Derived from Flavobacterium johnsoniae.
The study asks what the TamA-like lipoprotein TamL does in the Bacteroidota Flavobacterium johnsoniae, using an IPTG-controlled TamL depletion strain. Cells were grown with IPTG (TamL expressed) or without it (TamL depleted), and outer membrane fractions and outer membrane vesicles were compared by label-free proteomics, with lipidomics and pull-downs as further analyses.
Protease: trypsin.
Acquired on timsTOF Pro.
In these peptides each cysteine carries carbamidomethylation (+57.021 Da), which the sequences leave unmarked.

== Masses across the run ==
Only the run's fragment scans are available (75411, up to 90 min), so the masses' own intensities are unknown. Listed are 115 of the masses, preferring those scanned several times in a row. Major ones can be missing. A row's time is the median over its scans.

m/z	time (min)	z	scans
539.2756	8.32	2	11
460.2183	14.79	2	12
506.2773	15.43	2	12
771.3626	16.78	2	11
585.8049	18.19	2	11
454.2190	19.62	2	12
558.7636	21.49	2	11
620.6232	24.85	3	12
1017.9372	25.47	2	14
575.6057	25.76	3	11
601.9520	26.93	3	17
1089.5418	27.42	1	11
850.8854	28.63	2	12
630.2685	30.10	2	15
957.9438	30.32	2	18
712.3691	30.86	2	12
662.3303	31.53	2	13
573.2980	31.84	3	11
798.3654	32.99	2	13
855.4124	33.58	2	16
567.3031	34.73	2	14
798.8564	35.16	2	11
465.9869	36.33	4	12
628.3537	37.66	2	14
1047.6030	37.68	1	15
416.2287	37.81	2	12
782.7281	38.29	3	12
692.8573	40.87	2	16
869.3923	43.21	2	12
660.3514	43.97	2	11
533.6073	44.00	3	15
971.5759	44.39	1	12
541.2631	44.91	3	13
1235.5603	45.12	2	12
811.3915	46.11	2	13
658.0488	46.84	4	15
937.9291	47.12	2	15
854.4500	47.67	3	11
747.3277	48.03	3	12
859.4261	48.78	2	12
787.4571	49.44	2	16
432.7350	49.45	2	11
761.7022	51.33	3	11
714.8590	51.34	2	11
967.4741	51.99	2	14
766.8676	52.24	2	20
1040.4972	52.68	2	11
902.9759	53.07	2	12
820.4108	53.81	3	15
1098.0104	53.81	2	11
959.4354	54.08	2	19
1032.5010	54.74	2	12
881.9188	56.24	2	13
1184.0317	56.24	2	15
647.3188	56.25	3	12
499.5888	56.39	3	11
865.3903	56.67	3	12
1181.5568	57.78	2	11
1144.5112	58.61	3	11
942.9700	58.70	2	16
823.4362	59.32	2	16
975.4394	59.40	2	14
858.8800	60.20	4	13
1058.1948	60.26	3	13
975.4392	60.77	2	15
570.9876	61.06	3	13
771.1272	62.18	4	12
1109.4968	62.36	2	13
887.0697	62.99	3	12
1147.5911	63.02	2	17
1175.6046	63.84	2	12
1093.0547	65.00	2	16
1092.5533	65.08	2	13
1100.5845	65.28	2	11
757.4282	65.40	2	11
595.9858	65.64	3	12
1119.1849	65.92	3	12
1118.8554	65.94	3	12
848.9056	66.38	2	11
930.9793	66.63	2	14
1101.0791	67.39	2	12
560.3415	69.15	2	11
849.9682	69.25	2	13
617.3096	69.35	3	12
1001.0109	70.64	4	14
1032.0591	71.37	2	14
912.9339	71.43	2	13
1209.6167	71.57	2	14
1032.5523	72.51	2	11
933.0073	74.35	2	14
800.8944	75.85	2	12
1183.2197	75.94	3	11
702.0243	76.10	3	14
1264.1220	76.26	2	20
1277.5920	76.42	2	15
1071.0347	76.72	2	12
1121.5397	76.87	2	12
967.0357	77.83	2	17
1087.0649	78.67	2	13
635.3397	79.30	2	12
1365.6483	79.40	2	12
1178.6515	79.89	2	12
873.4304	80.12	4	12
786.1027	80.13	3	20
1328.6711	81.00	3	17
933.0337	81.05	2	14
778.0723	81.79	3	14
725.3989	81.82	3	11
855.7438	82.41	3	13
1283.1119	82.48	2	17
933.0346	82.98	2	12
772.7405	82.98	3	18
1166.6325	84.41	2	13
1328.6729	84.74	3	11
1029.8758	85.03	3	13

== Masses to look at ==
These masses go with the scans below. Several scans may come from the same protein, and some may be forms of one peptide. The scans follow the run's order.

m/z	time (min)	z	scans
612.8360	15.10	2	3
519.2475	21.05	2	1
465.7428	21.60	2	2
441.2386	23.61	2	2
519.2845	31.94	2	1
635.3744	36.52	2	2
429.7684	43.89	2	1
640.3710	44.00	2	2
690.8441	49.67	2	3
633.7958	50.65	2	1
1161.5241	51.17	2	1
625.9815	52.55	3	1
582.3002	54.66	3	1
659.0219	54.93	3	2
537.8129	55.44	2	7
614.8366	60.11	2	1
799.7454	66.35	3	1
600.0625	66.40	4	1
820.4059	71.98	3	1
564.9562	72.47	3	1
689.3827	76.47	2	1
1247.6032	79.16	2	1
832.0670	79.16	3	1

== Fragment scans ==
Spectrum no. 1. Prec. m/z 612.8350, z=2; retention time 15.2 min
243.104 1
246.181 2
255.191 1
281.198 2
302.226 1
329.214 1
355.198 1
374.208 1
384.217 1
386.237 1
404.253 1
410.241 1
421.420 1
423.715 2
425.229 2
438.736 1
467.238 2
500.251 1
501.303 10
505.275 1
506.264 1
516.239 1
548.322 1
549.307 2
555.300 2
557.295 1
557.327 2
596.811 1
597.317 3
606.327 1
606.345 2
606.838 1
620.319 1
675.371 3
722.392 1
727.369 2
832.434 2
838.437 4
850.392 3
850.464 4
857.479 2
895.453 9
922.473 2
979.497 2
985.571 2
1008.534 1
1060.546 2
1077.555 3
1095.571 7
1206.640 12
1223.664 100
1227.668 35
Best candidate: unassigned
Several fragments fit a peptide of similar m/z: KSLGYATQEVK, 2+, precursor 612.33. Ions: y2 at 246.18, b4 at 386.24, b5 at 549.31, y6 at 675.37, y8 at 895.45, y9 at 1008.53, b10 at 1077.56, y10 at 1095.57

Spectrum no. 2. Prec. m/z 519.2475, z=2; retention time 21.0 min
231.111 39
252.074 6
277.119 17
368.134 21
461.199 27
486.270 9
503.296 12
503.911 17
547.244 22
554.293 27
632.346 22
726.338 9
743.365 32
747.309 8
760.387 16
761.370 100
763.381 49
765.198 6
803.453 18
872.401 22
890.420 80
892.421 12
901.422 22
Best candidate: FEEETNLR
Reliability: 0.99
From: DUF58 domain-containing protein (Fjoh_1349, A5FK90)
Peak labels: y6 at 761.37, y7 at 890.42, y6-H2O at 743.37, y7-H2O at 872.40, y5 at 632.35, b2 at 277.12, y4 at 503.30, y4-NH3 at 486.27

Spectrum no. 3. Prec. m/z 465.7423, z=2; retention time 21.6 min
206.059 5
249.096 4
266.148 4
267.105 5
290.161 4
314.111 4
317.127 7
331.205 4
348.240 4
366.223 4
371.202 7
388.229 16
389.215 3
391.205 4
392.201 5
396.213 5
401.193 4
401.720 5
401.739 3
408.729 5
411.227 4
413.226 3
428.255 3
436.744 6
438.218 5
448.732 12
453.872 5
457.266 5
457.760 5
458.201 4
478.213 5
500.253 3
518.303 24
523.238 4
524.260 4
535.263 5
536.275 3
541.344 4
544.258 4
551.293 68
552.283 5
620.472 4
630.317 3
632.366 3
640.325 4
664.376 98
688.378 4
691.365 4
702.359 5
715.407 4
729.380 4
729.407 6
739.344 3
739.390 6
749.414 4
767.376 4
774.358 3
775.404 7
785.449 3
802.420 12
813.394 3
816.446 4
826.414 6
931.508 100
Best candidate: not identified

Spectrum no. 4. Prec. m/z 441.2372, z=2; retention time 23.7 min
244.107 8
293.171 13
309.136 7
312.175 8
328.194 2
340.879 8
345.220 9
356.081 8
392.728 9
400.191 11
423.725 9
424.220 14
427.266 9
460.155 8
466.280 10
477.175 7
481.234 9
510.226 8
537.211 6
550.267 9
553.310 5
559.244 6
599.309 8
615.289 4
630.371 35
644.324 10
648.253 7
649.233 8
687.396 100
Best candidate: GHGWVGIR
Reliability: 0.90
From: Nicotinate-nucleotide adenylyltransferase (Fjoh_2441, A5FH54)
Peak labels: y6 at 687.40, y5 at 630.37, y3 at 345.22, y4-NH3 at 427.27, internal GW at 244.11, y3-NH3 at 328.19

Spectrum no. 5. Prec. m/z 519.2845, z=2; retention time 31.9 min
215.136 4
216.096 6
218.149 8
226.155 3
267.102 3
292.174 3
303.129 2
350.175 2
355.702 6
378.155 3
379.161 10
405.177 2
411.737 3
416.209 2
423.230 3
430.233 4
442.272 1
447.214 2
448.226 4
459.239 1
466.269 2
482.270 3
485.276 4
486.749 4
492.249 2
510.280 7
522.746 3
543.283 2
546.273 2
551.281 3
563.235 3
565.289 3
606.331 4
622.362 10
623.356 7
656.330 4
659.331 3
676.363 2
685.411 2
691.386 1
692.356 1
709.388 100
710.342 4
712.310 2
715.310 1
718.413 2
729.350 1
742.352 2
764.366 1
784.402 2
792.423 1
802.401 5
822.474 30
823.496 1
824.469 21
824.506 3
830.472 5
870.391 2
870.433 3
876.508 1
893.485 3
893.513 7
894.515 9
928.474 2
Best candidate: GSAISYQIAK
Reliability: 0.99
From: Lipid-A-disaccharide synthase (SAMN05444388_101514, A0A1M6QS95)
Peak labels: y6 at 709.39, y7 at 822.47, y5 at 622.36, internal SYQ at 379.16, y2 at 218.15, y8 at 893.51, parent-H2O++ at 510.28, b3 at 216.10, b8-H2O at 802.40, y9-NH3++ at 482.27, y7++ at 411.74, b5 at 416.21, y6-H2O at 691.39, y6-NH3 at 692.36, y4-NH3 at 442.27

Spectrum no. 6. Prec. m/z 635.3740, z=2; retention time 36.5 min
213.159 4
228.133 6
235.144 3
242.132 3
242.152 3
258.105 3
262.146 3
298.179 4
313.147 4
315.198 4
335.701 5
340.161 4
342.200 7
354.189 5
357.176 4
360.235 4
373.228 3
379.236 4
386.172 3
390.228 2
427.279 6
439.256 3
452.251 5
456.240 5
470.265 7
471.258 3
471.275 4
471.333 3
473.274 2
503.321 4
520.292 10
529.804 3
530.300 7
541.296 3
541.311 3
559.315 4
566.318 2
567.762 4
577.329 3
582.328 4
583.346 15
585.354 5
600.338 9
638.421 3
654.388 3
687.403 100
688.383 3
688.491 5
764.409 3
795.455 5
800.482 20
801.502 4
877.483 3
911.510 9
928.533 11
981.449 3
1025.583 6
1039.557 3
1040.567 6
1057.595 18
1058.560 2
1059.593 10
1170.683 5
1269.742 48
Best candidate: VIEQIPSIKDK
Reliability: 0.99
From: Nicotinate-nucleotide adenylyltransferase (Fjoh_2441, A5FH54)
Peak labels: y6 at 687.40, parent at 1269.74, y7 at 800.48, y9 at 1057.60, b5 at 583.35, y8 at 928.53, y9-H2O++ at 520.29, y8-NH3 at 911.51, b3 at 342.20, b4 at 470.27, y9-NH3 at 1040.57, y10 at 1170.68, b4-H2O at 452.25, b2 at 213.16, y4 at 503.32, internal QI at 242.15, internal PSIKD at 541.30, y10-NH3++ at 577.33, y9-H2O at 1039.56, y3 at 390.23, b5-NH3 at 566.32

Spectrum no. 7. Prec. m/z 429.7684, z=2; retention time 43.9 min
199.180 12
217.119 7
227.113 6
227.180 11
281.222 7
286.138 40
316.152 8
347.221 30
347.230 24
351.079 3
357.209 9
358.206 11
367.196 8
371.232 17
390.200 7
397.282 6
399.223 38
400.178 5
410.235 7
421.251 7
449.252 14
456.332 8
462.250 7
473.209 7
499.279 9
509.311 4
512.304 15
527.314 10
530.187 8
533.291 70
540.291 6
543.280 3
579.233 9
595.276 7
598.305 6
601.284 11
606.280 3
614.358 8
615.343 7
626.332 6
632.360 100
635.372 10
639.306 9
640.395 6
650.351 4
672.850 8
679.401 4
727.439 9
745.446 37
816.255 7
Best candidate: LIVADLKS
Reliability: 0.99
From: Lipid-A-disaccharide synthase (SAMN05444388_101514, A0A1M6QS95)
Peak labels: y6 at 632.36, y5 at 533.29, internal VAD at 286.14, internal IVAD at 399.22, y7 at 745.45, y3 at 347.23, b5 at 512.30, a2 at 199.18, b2 at 227.18, y7-H2O at 727.44, y6-H2O at 614.36, y2-NH3 at 217.12, y6-NH3 at 615.34, y4 at 462.25, parent-NH3++ at 421.25, b4 at 397.28

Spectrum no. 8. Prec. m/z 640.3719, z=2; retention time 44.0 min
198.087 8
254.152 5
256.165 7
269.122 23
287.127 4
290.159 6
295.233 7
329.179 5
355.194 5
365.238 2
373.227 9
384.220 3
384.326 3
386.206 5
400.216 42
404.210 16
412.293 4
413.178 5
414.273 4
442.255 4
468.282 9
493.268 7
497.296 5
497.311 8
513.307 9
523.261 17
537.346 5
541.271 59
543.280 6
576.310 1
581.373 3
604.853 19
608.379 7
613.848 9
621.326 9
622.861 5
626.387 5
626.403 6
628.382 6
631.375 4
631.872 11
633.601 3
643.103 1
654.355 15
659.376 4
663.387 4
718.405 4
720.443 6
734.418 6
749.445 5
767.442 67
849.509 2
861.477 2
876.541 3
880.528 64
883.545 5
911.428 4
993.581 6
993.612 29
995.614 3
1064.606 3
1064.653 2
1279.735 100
Best candidate: AGSAIILLHEGAK
Reliability: 0.99
From: BatE-like protein (Fjoh_0723, A5FM15)
Peak labels: parent at 1279.74, y7 at 767.44, y8 at 880.53, y5 at 541.27, b5 at 400.22, y9 at 993.61, b4-H2O at 269.12, y12++ at 604.85, y5-H2O at 523.26, y4 at 404.21, y6 at 654.36, b6 at 513.31, y9++ at 497.31, b3-H2O at 198.09, b7-H2O at 608.38, y4-H2O at 386.21, b7 at 626.39, y7-H2O at 749.45, parent-H2O++ at 631.38, y7++ at 384.22, b9 at 876.54, y10 at 1064.65

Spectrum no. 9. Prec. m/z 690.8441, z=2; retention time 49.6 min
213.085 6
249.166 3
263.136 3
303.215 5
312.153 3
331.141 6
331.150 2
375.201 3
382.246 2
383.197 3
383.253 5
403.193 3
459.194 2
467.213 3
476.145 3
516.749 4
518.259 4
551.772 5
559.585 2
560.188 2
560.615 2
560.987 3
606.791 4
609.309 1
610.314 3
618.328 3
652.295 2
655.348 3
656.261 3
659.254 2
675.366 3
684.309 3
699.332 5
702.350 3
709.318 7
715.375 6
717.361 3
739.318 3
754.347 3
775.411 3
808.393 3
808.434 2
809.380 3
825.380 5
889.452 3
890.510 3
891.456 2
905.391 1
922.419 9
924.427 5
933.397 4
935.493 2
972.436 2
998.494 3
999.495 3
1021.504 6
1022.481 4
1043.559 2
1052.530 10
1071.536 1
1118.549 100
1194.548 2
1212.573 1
Best candidate: YVPVNVGDNFEK
Reliability: 0.99
From: DUF58 domain-containing protein (Fjoh_1349, A5FK90)
Peak labels: y10 at 1118.55, y8 at 922.42, y6 at 709.32, y9 at 1021.50, b6-NH3 at 655.35, b2 at 263.14, y7 at 808.39, y5 at 652.30, y8-NH3 at 905.39, y11++ at 609.31

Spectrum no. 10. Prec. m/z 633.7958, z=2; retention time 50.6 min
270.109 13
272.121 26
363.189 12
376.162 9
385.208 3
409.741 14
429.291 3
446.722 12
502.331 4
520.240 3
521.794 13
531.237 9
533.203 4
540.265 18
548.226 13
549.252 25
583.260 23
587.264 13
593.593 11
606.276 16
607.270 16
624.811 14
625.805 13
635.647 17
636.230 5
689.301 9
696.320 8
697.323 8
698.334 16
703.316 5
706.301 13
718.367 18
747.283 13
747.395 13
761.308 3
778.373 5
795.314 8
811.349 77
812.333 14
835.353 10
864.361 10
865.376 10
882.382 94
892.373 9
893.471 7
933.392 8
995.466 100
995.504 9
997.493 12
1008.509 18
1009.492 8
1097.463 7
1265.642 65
Best candidate: DGVIADFDASEK
Reliability: 0.99
From: Cell shape-determining protein MreB (mreB, A0A1B2TXW2)
Peak labels: y9 at 995.47, y8 at 882.38, y7 at 811.35, b3 at 272.12, y5 at 549.25, y3 at 363.19, y5-H2O at 531.24, y6 at 696.32, b4 at 385.21

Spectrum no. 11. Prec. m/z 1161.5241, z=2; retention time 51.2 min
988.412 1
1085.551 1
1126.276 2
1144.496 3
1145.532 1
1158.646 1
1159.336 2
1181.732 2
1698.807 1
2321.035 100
Best candidate: YAM(+15.99)SSFDGLGVFSNREGDPEK
Reliability: 0.40
From: 3-oxoacyl-[acyl-carrier-protein] synthase 1 (SAMN05444388_101843, A0A1M5HFP8), if the peptide is right
Peak labels: b11 at 1144.50, b9 at 988.41

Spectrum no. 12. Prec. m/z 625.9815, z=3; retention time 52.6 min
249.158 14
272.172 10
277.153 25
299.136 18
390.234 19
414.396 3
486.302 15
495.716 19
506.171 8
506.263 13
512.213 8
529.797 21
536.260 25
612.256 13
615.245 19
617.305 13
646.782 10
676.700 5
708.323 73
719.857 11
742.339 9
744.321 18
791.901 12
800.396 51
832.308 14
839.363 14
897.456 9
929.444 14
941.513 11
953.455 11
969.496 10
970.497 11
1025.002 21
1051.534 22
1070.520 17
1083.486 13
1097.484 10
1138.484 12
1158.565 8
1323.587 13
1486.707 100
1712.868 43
Best candidate: YIIAGEASGDLHGSNLMK
Reliability: 0.85
From: Lipid-A-disaccharide synthase (SAMN05444388_101514, A0A1M6QS95)
Peak labels: y15 at 1486.71, y14++ at 708.32, y16++ at 800.40, y17 at 1712.87, b2 at 277.15, y10++ at 536.26, b3 at 390.23, a2 at 249.16, y11 at 1158.57

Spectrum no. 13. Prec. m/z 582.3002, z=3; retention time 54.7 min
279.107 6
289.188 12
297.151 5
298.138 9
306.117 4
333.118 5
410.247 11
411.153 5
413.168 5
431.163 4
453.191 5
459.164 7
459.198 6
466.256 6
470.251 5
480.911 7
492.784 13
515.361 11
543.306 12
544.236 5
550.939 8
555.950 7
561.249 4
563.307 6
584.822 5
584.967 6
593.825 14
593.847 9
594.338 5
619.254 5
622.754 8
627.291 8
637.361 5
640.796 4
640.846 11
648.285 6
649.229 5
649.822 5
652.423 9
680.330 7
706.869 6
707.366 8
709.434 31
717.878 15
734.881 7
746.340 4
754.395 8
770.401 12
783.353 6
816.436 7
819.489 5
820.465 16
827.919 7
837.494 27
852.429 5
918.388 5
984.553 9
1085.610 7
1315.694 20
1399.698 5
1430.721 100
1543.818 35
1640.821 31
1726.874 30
Best candidate: NSLDETTFQGHLLAAK
Reliability: 0.90
Next best: NSLEDTTFQGHLLAAK (confidence 0.10)
Different peptides fit this precursor.
From: Lnb N-terminal periplasmic domain-containing protein (Fjoh_0289, A5FN95)
Peak labels (best match): y13 at 1430.72, y14 at 1543.82, y7 at 709.43, y8 at 837.49, y12 at 1315.69, y8-NH3 at 820.47, y11++ at 593.83, y9++ at 492.78, y3 at 289.19, y10++ at 543.31, y5 at 515.36, y9 at 984.55, b3-NH3 at 298.14, y6 at 652.42, y13-NH3++ at 707.37, y10 at 1085.61, y13-H2O++ at 706.87, y11-H2O++ at 584.82, b3-H2O at 297.15, b4-NH3 at 413.17

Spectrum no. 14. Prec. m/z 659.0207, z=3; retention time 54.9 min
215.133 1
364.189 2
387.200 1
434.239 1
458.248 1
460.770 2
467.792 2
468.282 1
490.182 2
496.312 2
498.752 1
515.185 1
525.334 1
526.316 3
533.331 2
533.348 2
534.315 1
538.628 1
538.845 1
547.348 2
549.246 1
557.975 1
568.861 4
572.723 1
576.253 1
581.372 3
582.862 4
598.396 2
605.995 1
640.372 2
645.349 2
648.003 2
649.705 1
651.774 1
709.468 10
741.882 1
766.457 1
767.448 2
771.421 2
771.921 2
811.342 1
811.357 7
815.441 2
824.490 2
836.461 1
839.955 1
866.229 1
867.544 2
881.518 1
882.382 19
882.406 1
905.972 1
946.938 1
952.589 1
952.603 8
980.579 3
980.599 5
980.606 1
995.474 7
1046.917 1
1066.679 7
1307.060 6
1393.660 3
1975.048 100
Relative to scan 10, the neutral mass is about 708.46 Da heavier. The peaks in common include scan 10's y5, y7, y8 and y9. Moved by the same mass: that scan's b3 to 980.58 (b9 here).
Best candidate: TIRPLKDGVIADFDASEK
Reliability: 0.99
From: Cell shape-determining protein MreB (mreB, A0A1B2TXW2)
Peak labels: parent at 1975.05, y8 at 882.38, b6 at 709.47, y9 at 995.47, b11++ at 582.86, b9 at 980.58, b5 at 581.37, b12++ at 640.37, b14++ M+1 at 771.92, b10++ at 547.35, b7 at 824.49, b14++ at 771.42, y7 at 811.34, b17-H2O++ at 905.97, y5 at 549.25, a9 at 952.59, b8 at 881.52

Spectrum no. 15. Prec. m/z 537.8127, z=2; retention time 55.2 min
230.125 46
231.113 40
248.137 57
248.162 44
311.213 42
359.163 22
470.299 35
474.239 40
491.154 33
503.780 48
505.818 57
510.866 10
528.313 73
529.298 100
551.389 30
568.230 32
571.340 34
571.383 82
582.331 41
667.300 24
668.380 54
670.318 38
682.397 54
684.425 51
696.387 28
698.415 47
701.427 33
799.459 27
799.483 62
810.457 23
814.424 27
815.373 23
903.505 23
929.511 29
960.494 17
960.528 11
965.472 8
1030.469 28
Best candidate: no reliable match

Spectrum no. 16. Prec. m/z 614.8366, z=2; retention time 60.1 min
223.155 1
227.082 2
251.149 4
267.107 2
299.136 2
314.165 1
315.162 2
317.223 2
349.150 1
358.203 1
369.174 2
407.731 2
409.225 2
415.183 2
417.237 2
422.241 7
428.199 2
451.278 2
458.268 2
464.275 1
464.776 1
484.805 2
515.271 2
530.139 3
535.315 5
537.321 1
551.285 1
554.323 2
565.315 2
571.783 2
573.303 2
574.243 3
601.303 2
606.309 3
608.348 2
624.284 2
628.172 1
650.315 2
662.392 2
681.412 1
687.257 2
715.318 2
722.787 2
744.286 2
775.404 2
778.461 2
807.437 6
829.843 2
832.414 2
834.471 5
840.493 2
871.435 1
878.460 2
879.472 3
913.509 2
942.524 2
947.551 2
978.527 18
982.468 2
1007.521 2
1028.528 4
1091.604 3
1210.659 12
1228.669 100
Best candidate: HLSGGILEAFGK
Reliability: 0.99
From: Nicotinate-nucleotide adenylyltransferase (Fjoh_2441, A5FH54)
Peak labels: parent at 1228.67, y10 at 978.53, y4 at 422.24, b8 at 807.44, y8 at 834.47, b2 at 251.15, y11 at 1091.60, b9 at 878.46, y8-NH3++ at 409.23, b6 at 565.32, b10-H2O at 1007.52, a2 at 223.16, y5 at 551.29

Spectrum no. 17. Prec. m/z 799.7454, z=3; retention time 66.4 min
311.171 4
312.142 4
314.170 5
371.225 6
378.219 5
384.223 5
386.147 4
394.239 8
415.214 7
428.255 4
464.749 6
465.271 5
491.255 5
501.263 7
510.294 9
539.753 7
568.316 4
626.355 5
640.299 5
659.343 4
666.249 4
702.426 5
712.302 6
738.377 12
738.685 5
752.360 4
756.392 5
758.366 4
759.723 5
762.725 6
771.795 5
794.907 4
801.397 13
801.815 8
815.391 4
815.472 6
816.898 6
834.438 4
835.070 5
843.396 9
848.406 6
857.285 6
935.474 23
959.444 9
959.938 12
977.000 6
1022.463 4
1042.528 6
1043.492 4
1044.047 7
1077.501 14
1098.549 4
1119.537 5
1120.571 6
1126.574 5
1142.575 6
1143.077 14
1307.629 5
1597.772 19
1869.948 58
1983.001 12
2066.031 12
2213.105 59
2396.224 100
Best candidate: LAETLLQLHDDFGENPDKTLK
Reliability: 0.90
From: cAMP-binding domain of CRP or a regulatory subunit of cAMP-dependent protein kinases (SAMN05444388_105278, A0A1M5P8Y2)
Peak labels: y19 at 2213.11, y16 at 1869.95, y16++ at 935.47, y20++ M+1 at 1143.08, y17 at 1983.00, y19+++ at 738.38, y18-H2O at 2066.03, b9++ at 510.29, b4 at 415.21, y9++ at 501.26, y7 at 815.47, y20++ at 1142.58, y18++ at 1042.53, b3 at 314.17, y13++ at 758.37, y19-NH3++ at 1098.55

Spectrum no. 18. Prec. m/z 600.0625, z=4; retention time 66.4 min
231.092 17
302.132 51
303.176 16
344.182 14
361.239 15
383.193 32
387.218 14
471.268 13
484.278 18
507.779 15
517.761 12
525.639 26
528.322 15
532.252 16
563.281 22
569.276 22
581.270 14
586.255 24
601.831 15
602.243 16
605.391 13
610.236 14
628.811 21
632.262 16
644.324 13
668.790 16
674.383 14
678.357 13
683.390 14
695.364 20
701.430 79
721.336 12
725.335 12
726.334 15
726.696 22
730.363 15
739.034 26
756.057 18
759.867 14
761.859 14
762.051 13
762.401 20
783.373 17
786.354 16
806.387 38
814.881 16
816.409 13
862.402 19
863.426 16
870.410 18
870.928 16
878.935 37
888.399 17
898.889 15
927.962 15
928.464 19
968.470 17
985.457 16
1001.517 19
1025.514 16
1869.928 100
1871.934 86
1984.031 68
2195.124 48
Best candidate: LAETLLQLHDDFGENPDKTLK
Reliability: 0.90
From: cAMP-binding domain of CRP or a regulatory subunit of cAMP-dependent protein kinases (SAMN05444388_105278, A0A1M5P8Y2)
Peak labels: y16 at 1869.93, y6 at 701.43, internal AET at 302.13, y19-H2O at 2195.12, y14-NH3++ at 806.39, y15++ at 878.94, y18+++ at 695.36, y9 at 1001.52, y15-NH3++ at 870.41, b14-NH3++ at 783.37, y3 at 361.24, internal ETL at 344.18, y20+++ at 762.05

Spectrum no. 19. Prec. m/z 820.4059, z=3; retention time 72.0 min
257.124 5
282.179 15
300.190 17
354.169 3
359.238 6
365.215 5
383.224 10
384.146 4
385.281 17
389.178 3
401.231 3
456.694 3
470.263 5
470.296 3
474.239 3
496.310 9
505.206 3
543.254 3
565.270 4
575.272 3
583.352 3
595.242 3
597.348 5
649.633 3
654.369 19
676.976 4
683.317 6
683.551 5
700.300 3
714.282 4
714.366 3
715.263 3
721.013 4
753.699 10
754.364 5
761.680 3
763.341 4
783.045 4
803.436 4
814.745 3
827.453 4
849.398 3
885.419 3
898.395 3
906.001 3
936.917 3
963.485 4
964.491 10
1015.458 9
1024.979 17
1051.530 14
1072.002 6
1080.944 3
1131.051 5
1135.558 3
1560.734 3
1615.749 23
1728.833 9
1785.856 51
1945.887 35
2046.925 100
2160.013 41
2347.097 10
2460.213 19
Best candidate: ISVITCGLGNETYSYFGHTAIR
Reliability: 0.99
From: Lnb N-terminal periplasmic domain-containing protein (Fjoh_0289, A5FN95)
Peak labels: y18 at 2046.93, y16 at 1785.86, y19 at 2160.01, y17 at 1945.89, y14 at 1615.75, y6 at 654.37, b3 at 300.19, b3-H2O at 282.18, y9 at 1051.53, y20+++ at 753.70, y8 at 964.49, b5-H2O at 496.31, y15 at 1728.83, y18-NH3++ at 1015.46, y3 at 359.24, y19-NH3++ at 1072.00, y5 at 597.35, y8-NH3++ at 474.24

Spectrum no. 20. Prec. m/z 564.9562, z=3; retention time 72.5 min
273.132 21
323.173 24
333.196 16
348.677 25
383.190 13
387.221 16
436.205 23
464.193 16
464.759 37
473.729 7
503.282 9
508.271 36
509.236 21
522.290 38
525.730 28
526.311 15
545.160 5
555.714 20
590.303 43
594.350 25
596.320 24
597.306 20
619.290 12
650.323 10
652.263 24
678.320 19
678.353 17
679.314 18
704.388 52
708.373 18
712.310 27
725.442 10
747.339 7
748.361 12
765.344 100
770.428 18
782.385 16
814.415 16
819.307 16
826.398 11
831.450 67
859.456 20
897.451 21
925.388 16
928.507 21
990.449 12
Best candidate: THYYISPQIWAWK
Reliability: 0.99
From: Lipid-A-disaccharide synthase (SAMN05444388_101514, A0A1M6QS95)
Peak labels: b6 at 765.34, y6 at 831.45, y4 at 590.30, y7++ at 464.76, y8++ at 508.27, internal PQIWA at 596.32, y7 at 928.51, b5 at 678.32, y2 at 333.20, y6-NH3 at 814.42, internal HYY at 464.19, b8 at 990.45, b6-H2O at 747.34

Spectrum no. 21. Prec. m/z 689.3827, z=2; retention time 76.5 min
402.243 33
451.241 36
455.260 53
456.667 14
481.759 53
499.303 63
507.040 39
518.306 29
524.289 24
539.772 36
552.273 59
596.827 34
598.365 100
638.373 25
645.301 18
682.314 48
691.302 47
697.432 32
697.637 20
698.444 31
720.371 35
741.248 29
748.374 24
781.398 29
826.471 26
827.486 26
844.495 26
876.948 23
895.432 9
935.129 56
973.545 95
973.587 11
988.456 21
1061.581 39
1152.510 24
Best candidate: IGFSFEVVPNIR
Reliability: 0.99
From: Outer membrane protein beta-barrel domain-containing protein (Fjoh_3381, A5FEI0)
Peak labels: y5 at 598.37, y8 at 973.55, y4 at 499.30, b5 at 552.27, y3 at 402.24, y6 at 697.43, y7 at 826.47

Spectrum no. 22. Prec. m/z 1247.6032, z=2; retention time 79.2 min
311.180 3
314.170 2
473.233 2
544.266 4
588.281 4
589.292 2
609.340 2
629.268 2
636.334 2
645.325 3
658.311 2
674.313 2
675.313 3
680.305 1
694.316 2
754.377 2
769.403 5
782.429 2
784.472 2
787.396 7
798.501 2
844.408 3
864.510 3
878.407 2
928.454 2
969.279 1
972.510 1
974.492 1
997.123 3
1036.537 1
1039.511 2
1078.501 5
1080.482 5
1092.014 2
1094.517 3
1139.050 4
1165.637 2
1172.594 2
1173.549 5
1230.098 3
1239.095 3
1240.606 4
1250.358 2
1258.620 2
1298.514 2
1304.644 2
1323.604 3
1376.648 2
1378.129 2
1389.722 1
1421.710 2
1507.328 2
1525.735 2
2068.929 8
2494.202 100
Best candidate: AELLCSLGQTVMISNFQEYYK
Reliability: 0.90
From: Nicotinate-nucleotide adenylyltransferase (Fjoh_2441, A5FH54)
Peak labels: b7 at 787.40, y8 at 1078.50, b7-H2O at 769.40, y9-H2O at 1173.55, y19-NH3++ at 1139.05, b8 at 844.41, parent-NH3++ at 1239.10, b6 at 674.31, y3 at 473.23, b11 at 1172.59, b3 at 314.17

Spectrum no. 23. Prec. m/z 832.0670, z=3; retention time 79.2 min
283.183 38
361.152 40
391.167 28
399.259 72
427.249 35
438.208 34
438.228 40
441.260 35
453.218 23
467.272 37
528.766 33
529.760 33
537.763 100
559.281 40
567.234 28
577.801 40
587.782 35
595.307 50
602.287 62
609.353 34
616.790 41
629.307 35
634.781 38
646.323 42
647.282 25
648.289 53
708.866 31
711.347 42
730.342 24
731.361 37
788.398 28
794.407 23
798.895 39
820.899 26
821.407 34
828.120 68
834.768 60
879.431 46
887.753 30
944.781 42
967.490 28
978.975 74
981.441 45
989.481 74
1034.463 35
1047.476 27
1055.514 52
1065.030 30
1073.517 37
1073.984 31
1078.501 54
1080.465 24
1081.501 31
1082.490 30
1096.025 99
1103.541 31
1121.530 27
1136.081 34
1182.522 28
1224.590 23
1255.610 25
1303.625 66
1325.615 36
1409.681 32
Best candidate: AELLCSLGQTVMISNFQEYYK
Reliability: 0.90
From: Nicotinate-nucleotide adenylyltransferase (Fjoh_2441, A5FH54)
Peak labels: a4 at 399.26, b12 at 1303.63, y4 at 602.29, y8 at 1078.50, b10-H2O at 1055.51, y11++ at 711.35, b10 at 1073.52, b4 at 427.25, y17++ at 1034.46, y9-NH3++ at 587.78, y18-NH3++ at 1082.49, y5 at 730.34

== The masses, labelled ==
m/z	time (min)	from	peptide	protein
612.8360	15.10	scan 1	unknown	-
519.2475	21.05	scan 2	FEEETNLR	DUF58 domain-containing protein (A5FK90)
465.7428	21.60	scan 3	unknown	-
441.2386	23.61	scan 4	GHGWVGIR	Nicotinate-nucleotide adenylyltransferase (A5FH54)
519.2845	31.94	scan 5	GSAISYQIAK	Lipid-A-disaccharide synthase (A0A1M6QS95)
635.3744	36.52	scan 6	VIEQIPSIKDK	Nicotinate-nucleotide adenylyltransferase (A5FH54)
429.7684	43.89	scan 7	LIVADLKS	Lipid-A-disaccharide synthase (A0A1M6QS95)
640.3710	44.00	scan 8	AGSAIILLHEGAK	BatE-like protein (A5FM15)
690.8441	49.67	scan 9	YVPVNVGDNFEK	DUF58 domain-containing protein (A5FK90)
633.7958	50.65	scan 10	DGVIADFDASEK	mreB
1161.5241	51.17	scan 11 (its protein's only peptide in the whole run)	YAM(+15.99)SSFDGLGVFSNREGDPEK (only a guess)	3-oxoacyl-[acyl-carrier-protein] synthase 1 (A0A1M5HFP8), if the peptide is right (rests on one peptide)
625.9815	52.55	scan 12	YIIAGEASGDLHGSNLMK	Lipid-A-disaccharide synthase (A0A1M6QS95)
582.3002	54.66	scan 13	NSLDETTFQGHLLAAK	Lnb N-terminal periplasmic domain-containing protein (A5FN95)
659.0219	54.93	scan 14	TIRPLKDGVIADFDASEK	mreB
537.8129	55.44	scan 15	unknown	-
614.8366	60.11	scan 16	HLSGGILEAFGK	Nicotinate-nucleotide adenylyltransferase (A5FH54)
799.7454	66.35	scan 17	LAETLLQLHDDFGENPDKTLK	cAMP-binding domain of CRP or a regulatory subunit of cAMP-dependent protein kinases (A0A1M5P8Y2)
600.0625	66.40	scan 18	LAETLLQLHDDFGENPDKTLK	cAMP-binding domain of CRP or a regulatory subunit of cAMP-dependent protein kinases (A0A1M5P8Y2)
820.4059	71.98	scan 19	ISVITCGLGNETYSYFGHTAIR	Lnb N-terminal periplasmic domain-containing protein (A5FN95)
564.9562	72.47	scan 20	THYYISPQIWAWK	Lipid-A-disaccharide synthase (A0A1M6QS95)
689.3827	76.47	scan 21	IGFSFEVVPNIR	Outer membrane protein beta-barrel domain-containing protein (A5FEI0)
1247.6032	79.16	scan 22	AELLCSLGQTVMISNFQEYYK	Nicotinate-nucleotide adenylyltransferase (A5FH54)
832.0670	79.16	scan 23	AELLCSLGQTVMISNFQEYYK	Nicotinate-nucleotide adenylyltransferase (A5FH54)

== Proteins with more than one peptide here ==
- Scans 2 and 9: 2 peptides of DUF58 domain-containing protein (Fjoh_1349, A5FK90). These scans cover residues 74-81 and 284-295 of its 308 residues.
- Scans 4, 6, 16, 22 and 23: 4 peptides of Nicotinate-nucleotide adenylyltransferase (Fjoh_2441, A5FH54). These scans cover residues 12-22, 132-139, 318-338 and 371-382 of its 486 residues.
- Scans 5, 7, 12 and 20: 4 peptides of Lipid-A-disaccharide synthase (SAMN05444388_101514, A0A1M6QS95). These scans cover residues 4-21, 111-123, 283-292 and 364-371 of its 371 residues.
- Scans 10 and 14: 2 peptides of Cell shape-determining protein MreB (mreB, A0A1B2TXW2). These scans cover residues 65-82 of its 342 residues.
- Scans 13 and 19: 2 peptides of Lnb N-terminal periplasmic domain-containing protein (Fjoh_0289, A5FN95). These scans cover residues 35-56 and 219-234 of its 379 residues.